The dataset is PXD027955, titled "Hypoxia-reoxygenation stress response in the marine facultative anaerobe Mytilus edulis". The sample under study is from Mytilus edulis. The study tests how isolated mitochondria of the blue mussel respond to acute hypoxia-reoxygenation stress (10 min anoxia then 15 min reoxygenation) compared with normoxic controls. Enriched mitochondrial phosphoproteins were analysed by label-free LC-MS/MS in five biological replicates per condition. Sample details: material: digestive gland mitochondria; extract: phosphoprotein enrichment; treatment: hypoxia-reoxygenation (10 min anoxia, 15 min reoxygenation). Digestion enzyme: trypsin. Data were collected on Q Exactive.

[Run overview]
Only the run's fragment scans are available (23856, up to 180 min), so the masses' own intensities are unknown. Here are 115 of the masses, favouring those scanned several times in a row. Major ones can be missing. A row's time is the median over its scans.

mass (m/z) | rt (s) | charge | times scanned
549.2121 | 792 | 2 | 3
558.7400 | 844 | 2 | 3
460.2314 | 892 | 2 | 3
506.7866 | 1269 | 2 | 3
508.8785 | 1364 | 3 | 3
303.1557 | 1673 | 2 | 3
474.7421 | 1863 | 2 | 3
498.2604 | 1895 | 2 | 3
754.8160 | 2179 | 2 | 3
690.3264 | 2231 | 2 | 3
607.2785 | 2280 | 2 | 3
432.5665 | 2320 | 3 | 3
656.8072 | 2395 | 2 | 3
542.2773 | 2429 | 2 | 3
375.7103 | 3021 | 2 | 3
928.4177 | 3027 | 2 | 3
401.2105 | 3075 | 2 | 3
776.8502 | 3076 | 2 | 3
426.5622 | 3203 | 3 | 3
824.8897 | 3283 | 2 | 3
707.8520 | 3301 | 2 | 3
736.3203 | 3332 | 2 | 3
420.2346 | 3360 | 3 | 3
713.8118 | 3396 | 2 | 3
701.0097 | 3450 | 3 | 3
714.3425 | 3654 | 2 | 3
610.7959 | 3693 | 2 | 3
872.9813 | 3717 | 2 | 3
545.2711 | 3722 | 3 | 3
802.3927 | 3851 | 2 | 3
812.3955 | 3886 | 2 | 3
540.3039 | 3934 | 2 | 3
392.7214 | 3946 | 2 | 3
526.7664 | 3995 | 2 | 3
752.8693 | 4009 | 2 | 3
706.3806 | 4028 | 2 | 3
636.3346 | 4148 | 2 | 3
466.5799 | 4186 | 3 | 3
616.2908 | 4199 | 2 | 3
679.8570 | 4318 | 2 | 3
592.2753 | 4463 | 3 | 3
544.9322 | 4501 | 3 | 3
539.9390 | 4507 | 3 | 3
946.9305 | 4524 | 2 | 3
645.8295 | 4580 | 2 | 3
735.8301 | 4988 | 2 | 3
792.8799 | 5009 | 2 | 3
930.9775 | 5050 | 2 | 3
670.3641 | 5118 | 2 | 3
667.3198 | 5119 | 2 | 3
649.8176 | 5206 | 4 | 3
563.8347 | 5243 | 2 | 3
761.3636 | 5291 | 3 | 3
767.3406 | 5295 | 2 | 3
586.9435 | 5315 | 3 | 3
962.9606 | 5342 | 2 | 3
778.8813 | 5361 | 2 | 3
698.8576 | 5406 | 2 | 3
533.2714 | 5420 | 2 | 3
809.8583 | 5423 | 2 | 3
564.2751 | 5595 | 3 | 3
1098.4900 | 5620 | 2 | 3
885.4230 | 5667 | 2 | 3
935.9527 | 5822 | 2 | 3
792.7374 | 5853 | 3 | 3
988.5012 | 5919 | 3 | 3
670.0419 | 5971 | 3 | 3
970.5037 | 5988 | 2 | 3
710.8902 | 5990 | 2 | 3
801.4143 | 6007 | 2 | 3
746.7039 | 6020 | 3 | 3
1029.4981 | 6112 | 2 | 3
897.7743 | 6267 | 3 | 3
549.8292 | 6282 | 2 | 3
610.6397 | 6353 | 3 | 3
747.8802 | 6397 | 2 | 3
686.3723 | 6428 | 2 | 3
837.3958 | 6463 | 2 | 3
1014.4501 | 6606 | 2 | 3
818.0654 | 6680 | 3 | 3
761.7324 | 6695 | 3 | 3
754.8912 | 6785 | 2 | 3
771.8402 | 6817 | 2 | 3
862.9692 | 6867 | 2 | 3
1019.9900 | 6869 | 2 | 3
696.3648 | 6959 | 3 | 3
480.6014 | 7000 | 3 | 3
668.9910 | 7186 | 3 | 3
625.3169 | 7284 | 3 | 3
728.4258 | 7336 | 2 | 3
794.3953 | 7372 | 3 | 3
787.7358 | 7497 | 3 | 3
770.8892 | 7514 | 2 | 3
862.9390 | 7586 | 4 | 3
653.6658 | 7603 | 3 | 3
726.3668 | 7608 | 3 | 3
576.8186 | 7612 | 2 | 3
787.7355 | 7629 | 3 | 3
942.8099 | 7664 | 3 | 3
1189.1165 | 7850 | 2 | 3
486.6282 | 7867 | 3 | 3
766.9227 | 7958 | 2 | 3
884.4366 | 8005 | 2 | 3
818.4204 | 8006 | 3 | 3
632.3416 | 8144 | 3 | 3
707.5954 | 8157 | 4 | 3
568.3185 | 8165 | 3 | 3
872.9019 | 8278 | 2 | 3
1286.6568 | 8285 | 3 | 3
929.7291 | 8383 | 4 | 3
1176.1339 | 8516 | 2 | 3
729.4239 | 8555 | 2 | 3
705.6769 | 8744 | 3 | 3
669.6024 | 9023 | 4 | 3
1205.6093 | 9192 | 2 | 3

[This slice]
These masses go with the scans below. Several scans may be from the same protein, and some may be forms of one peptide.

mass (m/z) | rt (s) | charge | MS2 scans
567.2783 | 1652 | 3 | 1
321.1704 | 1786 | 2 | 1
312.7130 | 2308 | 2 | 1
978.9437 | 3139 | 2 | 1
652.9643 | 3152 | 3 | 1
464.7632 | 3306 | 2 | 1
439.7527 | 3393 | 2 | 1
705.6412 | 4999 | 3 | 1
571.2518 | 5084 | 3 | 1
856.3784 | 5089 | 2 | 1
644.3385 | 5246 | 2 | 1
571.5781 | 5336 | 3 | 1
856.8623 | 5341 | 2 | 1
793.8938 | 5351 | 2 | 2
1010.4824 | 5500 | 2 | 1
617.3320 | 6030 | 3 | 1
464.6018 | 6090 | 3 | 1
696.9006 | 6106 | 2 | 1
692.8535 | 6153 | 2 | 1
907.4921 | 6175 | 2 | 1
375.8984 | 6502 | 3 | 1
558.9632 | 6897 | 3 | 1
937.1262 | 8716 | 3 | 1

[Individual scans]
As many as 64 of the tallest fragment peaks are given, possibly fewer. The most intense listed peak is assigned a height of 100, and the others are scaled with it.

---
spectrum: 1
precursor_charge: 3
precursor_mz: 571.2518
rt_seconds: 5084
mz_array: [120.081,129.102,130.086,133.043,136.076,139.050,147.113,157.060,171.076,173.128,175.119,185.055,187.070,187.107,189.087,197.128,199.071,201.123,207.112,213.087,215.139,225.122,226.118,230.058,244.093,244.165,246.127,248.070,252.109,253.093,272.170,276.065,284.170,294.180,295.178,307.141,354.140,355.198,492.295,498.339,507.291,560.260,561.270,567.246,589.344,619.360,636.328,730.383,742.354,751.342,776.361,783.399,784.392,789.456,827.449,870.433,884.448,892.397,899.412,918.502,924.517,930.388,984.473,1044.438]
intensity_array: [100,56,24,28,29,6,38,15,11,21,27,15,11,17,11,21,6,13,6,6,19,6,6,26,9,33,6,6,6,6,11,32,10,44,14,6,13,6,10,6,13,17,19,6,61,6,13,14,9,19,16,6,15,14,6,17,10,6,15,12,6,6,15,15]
Call: C[+57.0215]DVTDHNSFENVFK
How sure: very strong
From: 15-hydroxyprostaglandin dehydrogenase [NAD(+)] (MEDL_37075, A0A8S3SW44)
Assigned peaks:
147.113	y1
294.180	y2
197.128	y3++
507.291	y4
636.328	y5
783.399	y6
870.433	y7
984.473	y8
561.270	y9++
776.361	y13++
276.065	b2
129.102	y1-H2O
130.086	y1-NH3
133.043	a1
248.070	a2
354.140	internal TDH
120.081	imm. F

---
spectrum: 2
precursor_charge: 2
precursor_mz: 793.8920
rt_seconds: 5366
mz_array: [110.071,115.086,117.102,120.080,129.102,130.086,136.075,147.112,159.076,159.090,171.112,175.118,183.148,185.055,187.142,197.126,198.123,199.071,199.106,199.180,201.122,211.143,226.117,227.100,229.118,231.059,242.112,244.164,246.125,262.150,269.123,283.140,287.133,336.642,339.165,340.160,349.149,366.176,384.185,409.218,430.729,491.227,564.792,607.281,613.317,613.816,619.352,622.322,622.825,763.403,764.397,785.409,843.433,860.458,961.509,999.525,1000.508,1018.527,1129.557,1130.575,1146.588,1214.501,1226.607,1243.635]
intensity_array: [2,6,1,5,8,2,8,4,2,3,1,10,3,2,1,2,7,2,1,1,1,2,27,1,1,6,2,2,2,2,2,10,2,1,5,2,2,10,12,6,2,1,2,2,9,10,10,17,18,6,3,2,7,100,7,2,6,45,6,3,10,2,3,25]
Call: DDIPQGTPGSPIFSR
How sure: very strong
From: TMEM38 (MEDL_2518, A0A8S3PTQ0)
Assigned peaks:
175.118	y1
262.150	y2
409.218	y3
619.352	y5
763.403	y7
860.458	y8
430.729	y8++
961.509	y9
1018.527	y10
1146.588	y11
1243.635	y12
622.322	y12++
231.059	b2
843.433	y8-NH3
1000.508	y10-H2O
1129.557	y11-NH3
564.792	y11-H2O++
1226.607	y12-NH3
613.317	y12-H2O++
613.816	y12-NH3++
159.076	internal GT
171.112	internal TP-CO
183.148	internal IP-CO
198.123	internal PQ-CO
199.106	internal TP
201.122	internal DI-CO
211.143	internal IP
226.117	internal PQ
229.118	internal DI
242.112	internal PGS
269.123	internal QGT-H2O
283.140	internal PQG
287.133	internal QGT
339.165	internal PGSP
384.185	internal PQGT
120.080	imm. F
622.825	y12++ iso1

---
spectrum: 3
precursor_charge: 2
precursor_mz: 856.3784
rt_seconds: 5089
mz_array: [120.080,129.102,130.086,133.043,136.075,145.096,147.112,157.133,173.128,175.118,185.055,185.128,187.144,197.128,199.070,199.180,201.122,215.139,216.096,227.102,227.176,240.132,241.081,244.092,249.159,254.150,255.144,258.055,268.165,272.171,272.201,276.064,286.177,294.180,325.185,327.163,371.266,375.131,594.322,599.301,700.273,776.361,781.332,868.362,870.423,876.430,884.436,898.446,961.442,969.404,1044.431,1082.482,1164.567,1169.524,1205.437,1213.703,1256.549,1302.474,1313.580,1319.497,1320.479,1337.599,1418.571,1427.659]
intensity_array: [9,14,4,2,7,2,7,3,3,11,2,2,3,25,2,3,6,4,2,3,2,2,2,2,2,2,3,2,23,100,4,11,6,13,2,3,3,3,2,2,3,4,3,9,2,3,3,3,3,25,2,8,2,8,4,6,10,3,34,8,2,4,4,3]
Same neutral mass as scan 1, at another charge and at about the same time. The peaks in common include scan 1's b2, y1, y2, y7 and y13++.
Call: C[+57.0215]DVTDHNSFENVFK
How sure: strong
From: 15-hydroxyprostaglandin dehydrogenase [NAD(+)] (MEDL_37075, A0A8S3SW44)
Assigned peaks:
147.112	y1
294.180	y2
870.423	y7
1337.599	y11
776.361	y13++
276.064	b2
375.131	b3
1205.437	b10
1319.497	b11
1418.571	b12
129.102	y1-H2O
130.086	y1-NH3
258.055	b2-H2O
1302.474	b11-NH3
133.043	a1
120.080	imm. F
Probable co-eluting peptide: LTAIGSSITSYAC[+57.0215]DPR [z=2] - y1 175.118, b2 215.139, y2 272.171, b3 286.177, y6 781.332, y7 868.362, y8 969.404, y9 1082.482, y10 1169.524, y11 1256.549, y12 1313.580

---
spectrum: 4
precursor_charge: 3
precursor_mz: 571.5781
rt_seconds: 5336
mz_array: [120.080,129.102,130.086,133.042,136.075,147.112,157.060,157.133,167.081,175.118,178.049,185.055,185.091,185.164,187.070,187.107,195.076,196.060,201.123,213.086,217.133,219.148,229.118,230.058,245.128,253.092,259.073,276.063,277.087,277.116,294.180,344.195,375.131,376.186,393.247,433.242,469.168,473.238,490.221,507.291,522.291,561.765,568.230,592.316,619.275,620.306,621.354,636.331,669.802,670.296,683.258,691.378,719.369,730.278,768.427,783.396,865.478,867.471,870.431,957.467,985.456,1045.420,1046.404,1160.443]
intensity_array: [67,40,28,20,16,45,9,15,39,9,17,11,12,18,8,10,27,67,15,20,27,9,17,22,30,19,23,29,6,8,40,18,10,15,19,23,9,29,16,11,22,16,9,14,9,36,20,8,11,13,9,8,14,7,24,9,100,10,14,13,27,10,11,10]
Against scan 3, the neutral mass is about 0.97 Da heavier. Shared peaks include that scan's b2, b3, y1, y2 and y7.
Call: C[+57.0215]DVTDHN[+0.9840]SFENVFK
How sure: very strong
From: 15-hydroxyprostaglandin dehydrogenase [NAD(+)] (MEDL_37075, A0A8S3SW44)
Assigned peaks:
147.112	y1
294.180	y2
393.247	y3
507.291	y4
636.331	y5
783.396	y6
870.431	y7
985.456	y8
561.765	y9++
619.275	y10++
669.802	y11++
276.063	b2
375.131	b3
129.102	y1-H2O
130.086	y1-NH3
133.042	a1
469.168	internal TDHN[+0.9840]
120.080	imm. F

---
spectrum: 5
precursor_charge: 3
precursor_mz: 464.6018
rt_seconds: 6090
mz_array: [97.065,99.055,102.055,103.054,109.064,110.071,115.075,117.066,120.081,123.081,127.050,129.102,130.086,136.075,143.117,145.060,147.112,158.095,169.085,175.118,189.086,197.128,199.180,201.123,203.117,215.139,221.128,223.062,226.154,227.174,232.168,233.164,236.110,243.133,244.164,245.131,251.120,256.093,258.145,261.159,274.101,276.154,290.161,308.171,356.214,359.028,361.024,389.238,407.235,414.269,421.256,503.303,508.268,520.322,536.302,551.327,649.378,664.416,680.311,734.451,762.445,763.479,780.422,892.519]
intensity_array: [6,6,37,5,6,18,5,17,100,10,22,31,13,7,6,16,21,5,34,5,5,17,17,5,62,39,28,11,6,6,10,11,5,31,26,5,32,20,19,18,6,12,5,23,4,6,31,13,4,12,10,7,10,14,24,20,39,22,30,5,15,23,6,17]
Call: GSEILEVLHGLPK
How sure: very strong
From: 26S proteasome non-ATPase regulatory subunit 6 (MEDL_13498, A0A8S3QT66)
Assigned peaks:
147.112	y1
244.164	y2
414.269	y4
551.327	y5
664.416	y6
763.479	y7
892.519	y8
503.303	y9++
145.060	b2
274.101	b3
129.102	y1-H2O
130.086	y1-NH3
226.154	y2-H2O
127.050	b2-H2O
256.093	b3-H2O
117.066	a2
308.171	internal LHG
356.214	internal EIL
407.235	internal VLHG
421.256	internal LHGL
102.055	imm. E
110.071	imm. H

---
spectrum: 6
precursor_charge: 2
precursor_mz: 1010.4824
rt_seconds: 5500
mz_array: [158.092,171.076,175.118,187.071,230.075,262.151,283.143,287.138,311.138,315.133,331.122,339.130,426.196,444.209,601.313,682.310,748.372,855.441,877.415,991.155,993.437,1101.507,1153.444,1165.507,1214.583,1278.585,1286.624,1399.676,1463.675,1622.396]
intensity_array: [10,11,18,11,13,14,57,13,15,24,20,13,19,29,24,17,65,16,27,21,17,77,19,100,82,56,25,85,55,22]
Call: ISGADINAIC[+57.0215]QEAGM[+15.9949]QAVR
How sure: strong
From: 26S proteasome regulatory subunit 6B (MEDL_19570, A0A8S3R7C5)
Assigned peaks:
175.118	y1
748.372	y7
877.415	y8
1165.507	y10
1278.585	y11
1463.675	y13
444.209	b5
855.441	b9
158.092	y1-NH3
1101.507	y10-CH4SO
1214.583	y11-CH4SO
1399.676	y13-CH4SO
426.196	b5-H2O
187.071	internal AD
331.122	internal SGAD

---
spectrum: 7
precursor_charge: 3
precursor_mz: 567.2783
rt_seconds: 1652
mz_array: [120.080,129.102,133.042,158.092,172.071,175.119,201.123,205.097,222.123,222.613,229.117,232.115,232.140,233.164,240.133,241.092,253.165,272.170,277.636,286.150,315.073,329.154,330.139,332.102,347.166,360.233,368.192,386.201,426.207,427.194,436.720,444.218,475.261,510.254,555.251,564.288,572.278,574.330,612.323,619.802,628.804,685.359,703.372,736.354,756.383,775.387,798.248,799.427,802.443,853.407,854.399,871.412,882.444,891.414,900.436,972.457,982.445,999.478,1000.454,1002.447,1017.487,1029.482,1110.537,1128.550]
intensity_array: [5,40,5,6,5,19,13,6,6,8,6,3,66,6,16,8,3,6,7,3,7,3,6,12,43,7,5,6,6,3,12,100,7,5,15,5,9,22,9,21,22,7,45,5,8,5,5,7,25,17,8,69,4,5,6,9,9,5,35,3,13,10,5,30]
Call: EVLREEDEKQPN[+0.9840]GR
How sure: very strong
From: long-chain-fatty-acid--CoA ligase (MEDL_7214, A0A8S3Q9C2)
Assigned peaks:
175.119	y1
232.140	y2
347.166	y3
444.218	y4
222.613	y4++
572.278	y5
736.354	y12++
229.117	b2
756.383	b6
871.412	b7
1000.454	b8
1128.550	b9
628.804	b10++
158.092	y1-NH3
329.154	y3-H2O
330.139	y3-NH3
426.207	y4-H2O
427.194	y4-NH3
555.251	y5-NH3
853.407	b7-H2O
982.445	b8-H2O
1110.537	b9-H2O
619.802	b10-H2O++
201.123	a2
972.457	a8
286.150	internal RE
368.192	internal EKQ-H2O
386.201	internal EKQ

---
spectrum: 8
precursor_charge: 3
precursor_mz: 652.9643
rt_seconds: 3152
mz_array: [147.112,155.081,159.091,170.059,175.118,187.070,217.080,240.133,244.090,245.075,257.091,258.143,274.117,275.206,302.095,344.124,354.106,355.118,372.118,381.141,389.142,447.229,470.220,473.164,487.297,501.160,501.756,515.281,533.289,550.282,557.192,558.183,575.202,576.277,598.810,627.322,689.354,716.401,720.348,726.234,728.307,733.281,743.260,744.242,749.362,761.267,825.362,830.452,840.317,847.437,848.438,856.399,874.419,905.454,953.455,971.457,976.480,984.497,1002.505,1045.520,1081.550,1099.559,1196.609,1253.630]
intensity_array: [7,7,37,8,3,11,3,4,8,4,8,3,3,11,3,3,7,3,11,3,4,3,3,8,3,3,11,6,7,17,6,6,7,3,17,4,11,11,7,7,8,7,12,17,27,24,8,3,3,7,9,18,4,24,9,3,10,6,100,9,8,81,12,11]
Call: WSDEGEGPPPGVSEEEKK
How sure: very strong
From: 15-hydroxyprostaglandin dehydrogenase [NAD(+)] (MEDL_37075, A0A8S3SW44)
Assigned peaks:
147.112	y1
275.206	y2
533.289	y4
749.362	y6
848.438	y7
905.454	y8
1002.505	y9
501.756	y9++
1099.559	y10
550.282	y10++
1196.609	y11
598.810	y11++
1253.630	y12
627.322	y12++
720.348	y14++
274.117	b2
389.142	b3
575.202	b5
761.267	b7
515.281	y4-H2O
258.143	y4-H2O++
984.497	y9-H2O
1081.550	y10-H2O
557.192	b5-H2O
743.260	b7-H2O
840.317	b8-H2O
155.081	internal GP
187.070	internal EG
217.080	internal SE
244.090	internal GEG
245.075	internal DE
302.095	internal DEG
470.220	internal PGVSE
159.091	imm. W

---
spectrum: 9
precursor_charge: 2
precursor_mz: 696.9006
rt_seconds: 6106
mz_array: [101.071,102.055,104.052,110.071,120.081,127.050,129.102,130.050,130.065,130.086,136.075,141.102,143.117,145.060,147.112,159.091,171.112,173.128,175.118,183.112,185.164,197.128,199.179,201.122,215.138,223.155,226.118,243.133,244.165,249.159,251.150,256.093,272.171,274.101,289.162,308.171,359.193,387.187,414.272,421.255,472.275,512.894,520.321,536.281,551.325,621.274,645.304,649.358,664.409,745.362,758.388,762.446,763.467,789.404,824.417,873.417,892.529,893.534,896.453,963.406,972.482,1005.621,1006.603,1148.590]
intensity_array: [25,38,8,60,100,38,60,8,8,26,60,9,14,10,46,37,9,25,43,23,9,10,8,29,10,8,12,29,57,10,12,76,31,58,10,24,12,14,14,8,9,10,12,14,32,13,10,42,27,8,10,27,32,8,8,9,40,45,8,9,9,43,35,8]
Call: GSEILEVLHGLPK with an M+1 precursor
How sure: very strong
From: 26S proteasome non-ATPase regulatory subunit 6 (MEDL_13498, A0A8S3QT66)
Assigned peaks:
147.112	y1
244.165	y2
414.272	y4
551.325	y5
664.409	y6
763.467	y7
892.529	y8
1005.621	y9
145.060	b2
274.101	b3
387.187	b4
129.102	y1-H2O
130.086	y1-NH3
127.050	b2-H2O
256.093	b3-H2O
359.193	a4
308.171	internal LHG
421.255	internal LHGL
102.055	imm. E
110.071	imm. H
893.534	y8 iso1

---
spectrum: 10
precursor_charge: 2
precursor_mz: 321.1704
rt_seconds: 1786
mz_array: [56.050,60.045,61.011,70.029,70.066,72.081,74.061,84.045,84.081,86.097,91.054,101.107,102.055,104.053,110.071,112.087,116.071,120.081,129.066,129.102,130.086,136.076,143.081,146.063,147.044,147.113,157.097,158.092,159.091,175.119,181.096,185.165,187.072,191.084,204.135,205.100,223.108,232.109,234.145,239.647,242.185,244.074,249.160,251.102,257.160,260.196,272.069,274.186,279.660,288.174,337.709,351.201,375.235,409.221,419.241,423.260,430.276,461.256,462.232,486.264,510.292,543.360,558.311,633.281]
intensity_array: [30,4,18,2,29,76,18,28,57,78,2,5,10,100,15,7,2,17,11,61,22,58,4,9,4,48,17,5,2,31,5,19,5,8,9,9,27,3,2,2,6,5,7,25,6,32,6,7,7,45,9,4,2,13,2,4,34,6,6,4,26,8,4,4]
Call: unassigned

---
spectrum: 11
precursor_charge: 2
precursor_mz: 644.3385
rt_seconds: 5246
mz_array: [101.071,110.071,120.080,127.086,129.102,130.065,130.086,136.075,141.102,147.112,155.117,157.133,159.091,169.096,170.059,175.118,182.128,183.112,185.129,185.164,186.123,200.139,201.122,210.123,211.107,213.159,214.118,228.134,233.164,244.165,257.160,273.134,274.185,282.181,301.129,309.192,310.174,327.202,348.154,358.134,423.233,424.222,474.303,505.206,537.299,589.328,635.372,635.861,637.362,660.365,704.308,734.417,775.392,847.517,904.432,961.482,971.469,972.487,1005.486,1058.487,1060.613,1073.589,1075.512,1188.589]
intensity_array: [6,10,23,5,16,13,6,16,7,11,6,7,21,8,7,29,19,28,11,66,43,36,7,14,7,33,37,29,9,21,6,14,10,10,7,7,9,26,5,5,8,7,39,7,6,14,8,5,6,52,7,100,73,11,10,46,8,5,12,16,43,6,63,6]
Call: VLNWDADTVVR
How sure: very strong
From: Ras-related protein Rab (MEDL_65765, A0A8S3VDL1)
Assigned peaks:
175.118	y1
274.185	y2
474.303	y4
589.328	y5
660.365	y6
775.392	y7
1075.512	y9
1188.589	y10
213.159	b2
327.202	b3
257.160	y2-NH3
1058.487	y9-NH3
309.192	b3-H2O
310.174	b3-NH3
185.164	a2
183.112	internal TV-H2O
200.139	internal LN-CO
201.122	internal TV
228.134	internal LN
273.134	internal NW-CO
301.129	internal NW
159.091	imm. W

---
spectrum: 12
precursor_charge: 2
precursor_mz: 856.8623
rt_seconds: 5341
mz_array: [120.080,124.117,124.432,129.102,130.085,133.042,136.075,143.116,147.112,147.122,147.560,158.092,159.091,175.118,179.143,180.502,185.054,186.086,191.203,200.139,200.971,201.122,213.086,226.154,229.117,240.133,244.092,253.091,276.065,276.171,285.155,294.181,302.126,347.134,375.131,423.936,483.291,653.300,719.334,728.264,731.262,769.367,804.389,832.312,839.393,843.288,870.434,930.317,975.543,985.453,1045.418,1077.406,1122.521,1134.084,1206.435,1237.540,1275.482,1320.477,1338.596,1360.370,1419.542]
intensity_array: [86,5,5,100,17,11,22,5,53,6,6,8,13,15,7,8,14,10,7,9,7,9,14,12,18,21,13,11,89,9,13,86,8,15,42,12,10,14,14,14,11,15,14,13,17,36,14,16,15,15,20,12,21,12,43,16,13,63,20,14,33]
The same neutral mass as scan 4, at another charge and at about the same time. The peaks in common include that scan's b2, b3, y1, y2, y7 and y8.
Call: C[+57.0215]DVTDHN[+0.9840]SFENVFK
How sure: very strong
From: 15-hydroxyprostaglandin dehydrogenase [NAD(+)] (MEDL_37075, A0A8S3SW44)
Assigned peaks:
147.112	y1
294.181	y2
870.434	y7
985.453	y8
1122.521	y9
1237.540	y10
1338.596	y11
719.334	y12++
276.065	b2
375.131	b3
728.264	b6
843.288	b7
930.317	b8
1077.406	b9
1206.435	b10
1320.477	b11
1419.542	b12
129.102	y1-H2O
130.085	y1-NH3
276.171	y2-H2O
133.042	a1
347.134	a3
201.122	internal VT
244.092	internal EN
253.091	internal DH
120.080	imm. F

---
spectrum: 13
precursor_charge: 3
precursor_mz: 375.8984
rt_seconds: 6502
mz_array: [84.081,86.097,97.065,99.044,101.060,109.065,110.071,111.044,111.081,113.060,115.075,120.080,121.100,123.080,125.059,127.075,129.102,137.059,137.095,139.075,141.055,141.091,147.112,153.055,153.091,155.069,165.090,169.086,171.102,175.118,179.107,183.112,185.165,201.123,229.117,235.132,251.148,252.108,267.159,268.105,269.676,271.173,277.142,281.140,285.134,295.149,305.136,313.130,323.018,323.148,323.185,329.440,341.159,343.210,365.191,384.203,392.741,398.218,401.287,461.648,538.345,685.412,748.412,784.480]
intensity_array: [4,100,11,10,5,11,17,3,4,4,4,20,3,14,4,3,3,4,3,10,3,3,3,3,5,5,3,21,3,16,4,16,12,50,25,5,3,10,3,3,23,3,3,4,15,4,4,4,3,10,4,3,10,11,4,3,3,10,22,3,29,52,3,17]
Call: LDLVFHLIR
How sure: very strong
From: 26S proteasome non-ATPase regulatory subunit 6 (MEDL_13498, A0A8S3QT66)
Assigned peaks:
175.118	y1
401.287	y3
538.345	y4
269.676	y4++
685.412	y5
343.210	y5++
784.480	y6
392.741	y6++
229.117	b2
271.173	y2-NH3
201.123	a2
251.148	internal HL
285.134	internal FH
384.203	internal VFH
398.218	internal FHL
86.097	imm. L/I
110.071	imm. H
120.080	imm. F

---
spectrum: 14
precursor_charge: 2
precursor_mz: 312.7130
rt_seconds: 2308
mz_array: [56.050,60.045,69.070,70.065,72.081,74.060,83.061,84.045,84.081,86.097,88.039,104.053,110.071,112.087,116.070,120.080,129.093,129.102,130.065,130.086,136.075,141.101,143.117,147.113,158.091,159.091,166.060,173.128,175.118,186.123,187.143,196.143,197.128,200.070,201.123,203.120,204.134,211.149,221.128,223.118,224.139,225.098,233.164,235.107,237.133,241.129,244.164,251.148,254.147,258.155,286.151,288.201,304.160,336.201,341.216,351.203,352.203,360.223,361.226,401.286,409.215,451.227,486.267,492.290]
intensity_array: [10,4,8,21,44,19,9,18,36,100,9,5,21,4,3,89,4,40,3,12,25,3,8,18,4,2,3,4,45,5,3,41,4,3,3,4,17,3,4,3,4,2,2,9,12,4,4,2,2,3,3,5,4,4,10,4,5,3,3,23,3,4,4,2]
Call: no confident match

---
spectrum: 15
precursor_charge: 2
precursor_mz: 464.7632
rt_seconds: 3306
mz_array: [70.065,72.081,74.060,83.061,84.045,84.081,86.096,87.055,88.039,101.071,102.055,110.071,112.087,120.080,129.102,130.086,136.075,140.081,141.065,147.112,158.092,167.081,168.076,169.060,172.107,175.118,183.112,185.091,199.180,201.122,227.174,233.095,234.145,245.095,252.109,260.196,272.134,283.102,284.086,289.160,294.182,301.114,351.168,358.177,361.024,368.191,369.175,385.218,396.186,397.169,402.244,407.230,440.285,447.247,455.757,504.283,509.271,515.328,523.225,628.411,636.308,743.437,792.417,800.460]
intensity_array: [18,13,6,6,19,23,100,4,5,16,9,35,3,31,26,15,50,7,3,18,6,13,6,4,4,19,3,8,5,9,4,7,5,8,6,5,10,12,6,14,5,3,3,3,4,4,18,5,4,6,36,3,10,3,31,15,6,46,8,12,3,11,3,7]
Call: QGDILLNR
How sure: very strong
From: 26S proteasome non-ATPase regulatory subunit 6 (MEDL_13498, A0A8S3QT66)
Assigned peaks:
175.118	y1
289.160	y2
402.244	y3
515.328	y4
628.411	y5
743.437	y6
800.460	y7
301.114	b3
272.134	y2-NH3
385.218	y3-NH3
168.076	b2-H2O
169.060	b2-NH3
283.102	b3-H2O
284.086	b3-NH3
396.186	b4-H2O
397.169	b4-NH3
509.271	b5-H2O
101.071	a1
158.092	a2
455.757	parent-H2O++
199.180	internal IL-CO
227.174	internal IL
84.045	imm. Q-NH3
86.096	imm. L/I
87.055	imm. N
88.039	imm. D
112.087	imm. R-NH3

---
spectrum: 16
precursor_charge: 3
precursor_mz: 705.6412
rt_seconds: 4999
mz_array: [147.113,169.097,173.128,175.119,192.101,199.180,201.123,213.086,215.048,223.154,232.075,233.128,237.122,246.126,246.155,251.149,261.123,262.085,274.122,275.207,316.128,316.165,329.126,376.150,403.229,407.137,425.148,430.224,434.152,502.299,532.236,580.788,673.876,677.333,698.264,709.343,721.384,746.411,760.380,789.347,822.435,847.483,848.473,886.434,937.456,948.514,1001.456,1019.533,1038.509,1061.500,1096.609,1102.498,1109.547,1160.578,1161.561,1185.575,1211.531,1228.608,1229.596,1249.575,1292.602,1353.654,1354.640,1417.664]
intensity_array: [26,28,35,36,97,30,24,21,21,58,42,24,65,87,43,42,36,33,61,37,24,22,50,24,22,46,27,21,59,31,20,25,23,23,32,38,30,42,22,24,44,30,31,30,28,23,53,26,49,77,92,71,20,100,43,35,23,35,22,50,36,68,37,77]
Call: YTC[+57.0215]LC[+57.0215]PAFTDTTM[+15.9949]FDKK
How sure: strong
From: 15-hydroxyprostaglandin dehydrogenase [NAD(+)] (MEDL_37075, A0A8S3SW44)
Assigned peaks:
147.113	y1
275.207	y2
886.434	y7
1001.456	y8
1102.498	y9
1249.575	y10
1417.664	y12
709.343	y12++
789.347	y13++
425.148	b3
698.264	b5
721.384	y6-CH4SO
822.435	y7-CH4SO
937.456	y8-CH4SO
1038.509	y9-CH4SO
1185.575	y10-CH4SO
677.333	y12-CH4SO++
407.137	b3-H2O
237.122	a2
316.165	internal PAF
329.126	internal C[+57.0215]PA
434.152	internal C[+57.0215]LC[+57.0215]
532.236	internal PAFTD

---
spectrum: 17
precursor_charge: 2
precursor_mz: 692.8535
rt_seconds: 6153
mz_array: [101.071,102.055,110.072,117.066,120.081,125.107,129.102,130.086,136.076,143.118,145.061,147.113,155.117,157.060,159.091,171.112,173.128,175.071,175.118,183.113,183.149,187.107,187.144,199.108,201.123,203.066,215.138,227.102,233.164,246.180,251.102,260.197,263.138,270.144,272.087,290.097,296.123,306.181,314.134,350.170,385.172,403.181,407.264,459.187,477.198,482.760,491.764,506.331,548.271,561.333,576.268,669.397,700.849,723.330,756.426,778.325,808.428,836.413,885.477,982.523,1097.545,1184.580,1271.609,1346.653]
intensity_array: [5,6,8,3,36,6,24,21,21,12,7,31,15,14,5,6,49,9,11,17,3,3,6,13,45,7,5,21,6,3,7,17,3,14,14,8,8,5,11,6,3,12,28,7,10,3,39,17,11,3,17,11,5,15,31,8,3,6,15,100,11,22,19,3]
Call: LSSDPESYVFLK
How sure: very strong
From: MYO1 (MEDL_47298, A0A8S3TLV4)
Assigned peaks:
147.113	y1
260.197	y2
407.264	y3
506.331	y4
669.397	y5
756.426	y6
885.477	y7
982.523	y8
491.764	y8++
1097.545	y9
1184.580	y10
1271.609	y11
201.123	b2
403.181	b4
129.102	y1-H2O
130.086	y1-NH3
482.760	y8-H2O++
183.113	b2-H2O
270.144	b3-H2O
385.172	b4-H2O
173.128	a2
157.060	internal SS-H2O
175.071	internal SS
199.108	internal PE-CO
203.066	internal SD
227.102	internal PE
251.102	internal SY
263.138	internal YV
272.087	internal SSD-H2O
290.097	internal SSD
296.123	internal PES-H2O
314.134	internal PES
350.170	internal SYV
477.198	internal PESY
576.268	internal PESYV
723.330	internal PESYVF
102.055	imm. E
120.081	imm. F
136.076	imm. Y

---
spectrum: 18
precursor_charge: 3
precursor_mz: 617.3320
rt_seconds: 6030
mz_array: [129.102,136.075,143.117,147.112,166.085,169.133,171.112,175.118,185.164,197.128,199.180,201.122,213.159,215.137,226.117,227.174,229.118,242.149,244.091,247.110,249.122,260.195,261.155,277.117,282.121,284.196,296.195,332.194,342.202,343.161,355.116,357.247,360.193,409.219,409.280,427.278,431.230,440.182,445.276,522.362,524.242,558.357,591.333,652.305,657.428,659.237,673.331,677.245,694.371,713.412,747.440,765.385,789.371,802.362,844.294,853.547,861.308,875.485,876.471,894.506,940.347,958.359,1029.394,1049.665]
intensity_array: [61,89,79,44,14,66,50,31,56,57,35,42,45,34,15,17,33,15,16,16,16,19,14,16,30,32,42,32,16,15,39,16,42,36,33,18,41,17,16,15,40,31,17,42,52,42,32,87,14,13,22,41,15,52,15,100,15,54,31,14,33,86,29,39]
Call: LQSGEYIALGQVETTLK
How sure: strong
From: long-chain-fatty-acid--CoA ligase (MEDL_7214, A0A8S3Q9C2)
Assigned peaks:
147.112	y1
260.195	y2
591.333	y5
875.485	y8
242.149	b2
129.102	y1-H2O
136.075	imm. Y

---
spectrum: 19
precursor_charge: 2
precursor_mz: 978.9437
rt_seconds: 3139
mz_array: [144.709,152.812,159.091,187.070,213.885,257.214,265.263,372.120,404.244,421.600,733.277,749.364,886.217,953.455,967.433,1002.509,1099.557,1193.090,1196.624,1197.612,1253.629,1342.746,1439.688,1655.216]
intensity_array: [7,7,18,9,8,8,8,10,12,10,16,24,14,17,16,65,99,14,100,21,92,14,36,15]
The same neutral mass as scan 8, in a different charge state and at about the same time. The peaks in common include that scan's y6, y9, y10, y11 and y12.
Call: WSDEGEGPPPGVSEEEKK
How sure: strong
From: 15-hydroxyprostaglandin dehydrogenase [NAD(+)] (MEDL_37075, A0A8S3SW44)
Assigned peaks:
404.244	y3
749.364	y6
1002.509	y9
1099.557	y10
1196.624	y11
1253.629	y12
1439.688	y14
187.070	internal EG
159.091	imm. W

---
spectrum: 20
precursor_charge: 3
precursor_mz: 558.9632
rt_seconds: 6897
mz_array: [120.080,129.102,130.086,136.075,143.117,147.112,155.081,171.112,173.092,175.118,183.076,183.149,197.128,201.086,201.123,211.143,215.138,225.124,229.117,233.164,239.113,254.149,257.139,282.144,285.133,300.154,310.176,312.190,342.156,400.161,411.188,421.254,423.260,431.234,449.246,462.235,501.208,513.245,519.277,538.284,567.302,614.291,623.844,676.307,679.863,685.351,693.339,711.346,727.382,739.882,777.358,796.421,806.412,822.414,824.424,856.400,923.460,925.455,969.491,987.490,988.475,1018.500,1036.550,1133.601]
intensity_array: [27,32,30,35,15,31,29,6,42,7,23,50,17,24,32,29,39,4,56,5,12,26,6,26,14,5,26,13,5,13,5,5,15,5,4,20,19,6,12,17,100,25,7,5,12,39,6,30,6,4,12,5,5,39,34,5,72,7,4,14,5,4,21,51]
Call: EAVELPLTHFDLYK
How sure: very strong
From: 26S proteasome regulatory subunit 6B (MEDL_19570, A0A8S3R7C5)
Assigned peaks:
147.112	y1
310.176	y2
423.260	y3
538.284	y4
685.351	y5
822.414	y6
923.460	y7
462.235	y7++
1036.550	y8
1133.601	y9
567.302	y9++
623.844	y10++
201.086	b2
300.154	b3
129.102	y1-H2O
130.086	y1-NH3
183.076	b2-H2O
282.144	b3-H2O
411.188	b4-H2O
173.092	a2
143.117	internal AV-CO
171.112	internal AV
183.149	internal LP-CO
197.128	internal LT-H2O
201.123	internal VE-CO
211.143	internal LP
215.138	internal LT
229.117	internal VE
239.113	internal TH
257.139	internal HF-CO
285.133	internal HF
312.190	internal PLT
400.161	internal HFD
501.208	internal THFD
513.245	internal HFDL
711.346	internal PLTHFD
120.080	imm. F
136.075	imm. Y

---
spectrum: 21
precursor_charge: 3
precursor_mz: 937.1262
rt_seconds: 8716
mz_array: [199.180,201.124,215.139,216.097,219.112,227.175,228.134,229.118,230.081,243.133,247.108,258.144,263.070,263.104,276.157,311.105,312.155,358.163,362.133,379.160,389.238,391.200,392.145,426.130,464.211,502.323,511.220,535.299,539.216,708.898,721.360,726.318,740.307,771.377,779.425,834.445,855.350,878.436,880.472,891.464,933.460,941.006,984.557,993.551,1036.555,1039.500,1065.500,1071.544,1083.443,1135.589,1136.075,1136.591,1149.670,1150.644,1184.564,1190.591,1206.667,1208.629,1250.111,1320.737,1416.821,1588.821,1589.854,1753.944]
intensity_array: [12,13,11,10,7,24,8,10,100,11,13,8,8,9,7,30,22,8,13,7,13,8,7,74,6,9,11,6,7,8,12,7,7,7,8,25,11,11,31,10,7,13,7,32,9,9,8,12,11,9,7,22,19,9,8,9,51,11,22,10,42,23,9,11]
Call: YM[+15.9949]DIEFDYKGDPLGGVITNYLLEK
How sure: very strong
From: MYO1 (MEDL_47298, A0A8S3TLV4)
Assigned peaks:
276.157	y2
389.238	y3
502.323	y4
779.425	y6
880.472	y7
993.551	y8
1206.667	y11
1416.821	y13
708.898	y13++
1071.544	y19++
1136.075	y20++
1250.111	y22++
311.105	b2
426.130	b3
539.216	b4
258.144	y2-H2O
247.108	b2-CH4SO
362.133	b3-CH4SO
511.220	a4
228.134	internal LGG
379.160	internal TNY
392.145	internal EFD
464.211	internal DYKG

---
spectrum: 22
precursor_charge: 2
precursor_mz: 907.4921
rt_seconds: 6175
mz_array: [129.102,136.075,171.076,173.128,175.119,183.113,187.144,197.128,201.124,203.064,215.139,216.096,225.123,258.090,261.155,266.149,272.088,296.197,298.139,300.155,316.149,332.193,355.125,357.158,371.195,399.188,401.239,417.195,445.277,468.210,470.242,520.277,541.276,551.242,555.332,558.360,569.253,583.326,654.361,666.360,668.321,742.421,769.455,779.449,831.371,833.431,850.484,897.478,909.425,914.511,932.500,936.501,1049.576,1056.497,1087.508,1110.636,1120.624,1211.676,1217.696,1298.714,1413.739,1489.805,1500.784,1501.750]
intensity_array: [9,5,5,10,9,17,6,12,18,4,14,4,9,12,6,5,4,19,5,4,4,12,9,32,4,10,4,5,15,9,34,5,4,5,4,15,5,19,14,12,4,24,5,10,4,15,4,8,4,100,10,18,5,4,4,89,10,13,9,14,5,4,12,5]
Call: VTLSDSTPVPC[+57.0215]VLLANK
How sure: very strong
From: Ras-related protein Rab (MEDL_65765, A0A8S3VDL1)
Assigned peaks:
261.155	y2
332.193	y3
445.277	y4
558.360	y5
914.511	y8
1110.636	y10
1211.676	y11
1298.714	y12
1413.739	y13
1500.784	y14
201.124	b2
401.239	b4
129.102	y1-H2O
897.478	y8-NH3
183.113	b2-H2O
296.197	b3-H2O
173.128	a2
187.144	internal TL-CO
197.128	internal PV
203.064	internal SD
215.139	internal TL
258.090	internal PC[+57.0215]
298.139	internal LSD-H2O
316.149	internal LSD
357.158	internal VPC[+57.0215]
417.195	internal TLSD
470.242	internal PC[+57.0215]VL
583.326	internal PC[+57.0215]VLL
654.361	internal PC[+57.0215]VLLA
666.360	internal PVPC[+57.0215]VL

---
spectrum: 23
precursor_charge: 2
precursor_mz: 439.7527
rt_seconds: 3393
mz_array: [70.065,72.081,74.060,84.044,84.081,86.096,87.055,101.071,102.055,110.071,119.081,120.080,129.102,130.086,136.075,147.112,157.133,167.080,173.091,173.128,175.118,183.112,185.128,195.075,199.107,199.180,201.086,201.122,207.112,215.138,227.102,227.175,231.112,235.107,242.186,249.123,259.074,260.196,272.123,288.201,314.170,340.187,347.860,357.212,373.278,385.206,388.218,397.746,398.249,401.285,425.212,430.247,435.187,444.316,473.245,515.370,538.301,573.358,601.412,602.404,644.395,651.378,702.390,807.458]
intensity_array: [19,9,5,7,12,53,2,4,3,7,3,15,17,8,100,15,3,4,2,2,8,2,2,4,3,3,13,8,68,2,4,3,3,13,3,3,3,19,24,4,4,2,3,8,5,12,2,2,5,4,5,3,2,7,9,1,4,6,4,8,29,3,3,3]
Call: AYAEAILK
How sure: very strong
From: 15-hydroxyprostaglandin dehydrogenase [NAD(+)] (MEDL_37075, A0A8S3SW44)
Assigned peaks:
147.112	y1
260.196	y2
373.278	y3
444.316	y4
573.358	y5
644.395	y6
807.458	y7
235.107	b2
435.187	b4
129.102	y1-H2O
130.086	y1-NH3
242.186	y2-H2O
207.112	a2
157.133	internal AI-CO
173.091	internal AE-CO
185.128	internal AI
199.180	internal IL-CO
201.086	internal AE
227.175	internal IL
272.123	internal AEA
314.170	internal EAI
385.206	internal AEAI
84.044	imm. E-H2O
84.081	imm. K-NH3
86.096	imm. L/I
102.055	imm. E
136.075	imm. Y

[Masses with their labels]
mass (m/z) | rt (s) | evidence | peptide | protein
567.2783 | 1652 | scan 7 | EVLREEDEKQPN[+0.9840]GR | long-chain-fatty-acid--CoA ligase (A0A8S3Q9C2)
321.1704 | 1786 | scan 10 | unknown | -
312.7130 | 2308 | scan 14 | unknown | -
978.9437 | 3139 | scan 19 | WSDEGEGPPPGVSEEEKK | 15-hydroxyprostaglandin dehydrogenase [NAD(+)] (A0A8S3SW44)
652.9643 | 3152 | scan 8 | WSDEGEGPPPGVSEEEKK | 15-hydroxyprostaglandin dehydrogenase [NAD(+)] (A0A8S3SW44)
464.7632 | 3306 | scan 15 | QGDILLNR | 26S proteasome non-ATPase regulatory subunit 6 (A0A8S3QT66)
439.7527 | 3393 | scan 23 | AYAEAILK | 15-hydroxyprostaglandin dehydrogenase [NAD(+)] (A0A8S3SW44)
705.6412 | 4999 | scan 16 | YTC[+57.0215]LC[+57.0215]PAFTDTTM[+15.9949]FDKK | 15-hydroxyprostaglandin dehydrogenase [NAD(+)] (A0A8S3SW44)
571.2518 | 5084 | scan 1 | C[+57.0215]DVTDHNSFENVFK | 15-hydroxyprostaglandin dehydrogenase [NAD(+)] (A0A8S3SW44)
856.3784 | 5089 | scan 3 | C[+57.0215]DVTDHNSFENVFK | 15-hydroxyprostaglandin dehydrogenase [NAD(+)] (A0A8S3SW44)
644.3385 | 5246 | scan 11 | VLNWDADTVVR | Ras-related protein Rab (A0A8S3VDL1)
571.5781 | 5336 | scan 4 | C[+57.0215]DVTDHN[+0.9840]SFENVFK | 15-hydroxyprostaglandin dehydrogenase [NAD(+)] (A0A8S3SW44)
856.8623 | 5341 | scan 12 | C[+57.0215]DVTDHN[+0.9840]SFENVFK | 15-hydroxyprostaglandin dehydrogenase [NAD(+)] (A0A8S3SW44)
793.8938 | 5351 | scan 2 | DDIPQGTPGSPIFSR | TMEM38 (A0A8S3PTQ0)
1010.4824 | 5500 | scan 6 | ISGADINAIC[+57.0215]QEAGM[+15.9949]QAVR | 26S proteasome regulatory subunit 6B (A0A8S3R7C5)
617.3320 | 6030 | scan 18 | LQSGEYIALGQVETTLK | long-chain-fatty-acid--CoA ligase (A0A8S3Q9C2)
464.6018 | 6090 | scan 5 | GSEILEVLHGLPK | 26S proteasome non-ATPase regulatory subunit 6 (A0A8S3QT66)
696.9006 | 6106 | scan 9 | GSEILEVLHGLPK with an M+1 precursor | 26S proteasome non-ATPase regulatory subunit 6 (A0A8S3QT66)
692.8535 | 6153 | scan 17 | LSSDPESYVFLK | MYO1 (A0A8S3TLV4)
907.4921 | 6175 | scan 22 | VTLSDSTPVPC[+57.0215]VLLANK | Ras-related protein Rab (A0A8S3VDL1)
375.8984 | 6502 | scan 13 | LDLVFHLIR | 26S proteasome non-ATPase regulatory subunit 6 (A0A8S3QT66)
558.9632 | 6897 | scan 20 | EAVELPLTHFDLYK | 26S proteasome regulatory subunit 6B (A0A8S3R7C5)
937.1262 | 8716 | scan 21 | YM[+15.9949]DIEFDYKGDPLGGVITNYLLEK | MYO1 (A0A8S3TLV4)

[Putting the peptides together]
- Scans 1, 3, 4, 8, 12, 16, 19 and 23: 4 peptides of 15-hydroxyprostaglandin dehydrogenase [NAD(+)] (MEDL_37075, A0A8S3SW44). These scans cover residues 20-27, 63-76 and 178-212 of its 267 residues.
- Scans 5, 9, 13 and 15: 3 peptides of 26S proteasome non-ATPase regulatory subunit 6 (MEDL_13498, A0A8S3QT66). These scans cover residues 138-146, 243-255 and 372-379 of its 389 residues.
- Scans 6 and 20: 2 peptides of 26S proteasome regulatory subunit 6B (MEDL_19570, A0A8S3R7C5). These scans cover residues 167-180 and 358-376 of its 406 residues.
- Scans 7 and 18: 2 peptides of long-chain-fatty-acid--CoA ligase (MEDL_7214, A0A8S3Q9C2). These scans cover residues 96-109 and 573-589 of its 706 residues.
- Scans 11 and 22: 2 peptides of Ras-related protein Rab (MEDL_65765, A0A8S3VDL1). These scans cover residues 52-62 and 114-130 of its 214 residues.
- Scans 17 and 21: 2 peptides of MYO1 (MEDL_47298, A0A8S3TLV4). These scans cover residues 169-192 and 225-236 of its 267 residues.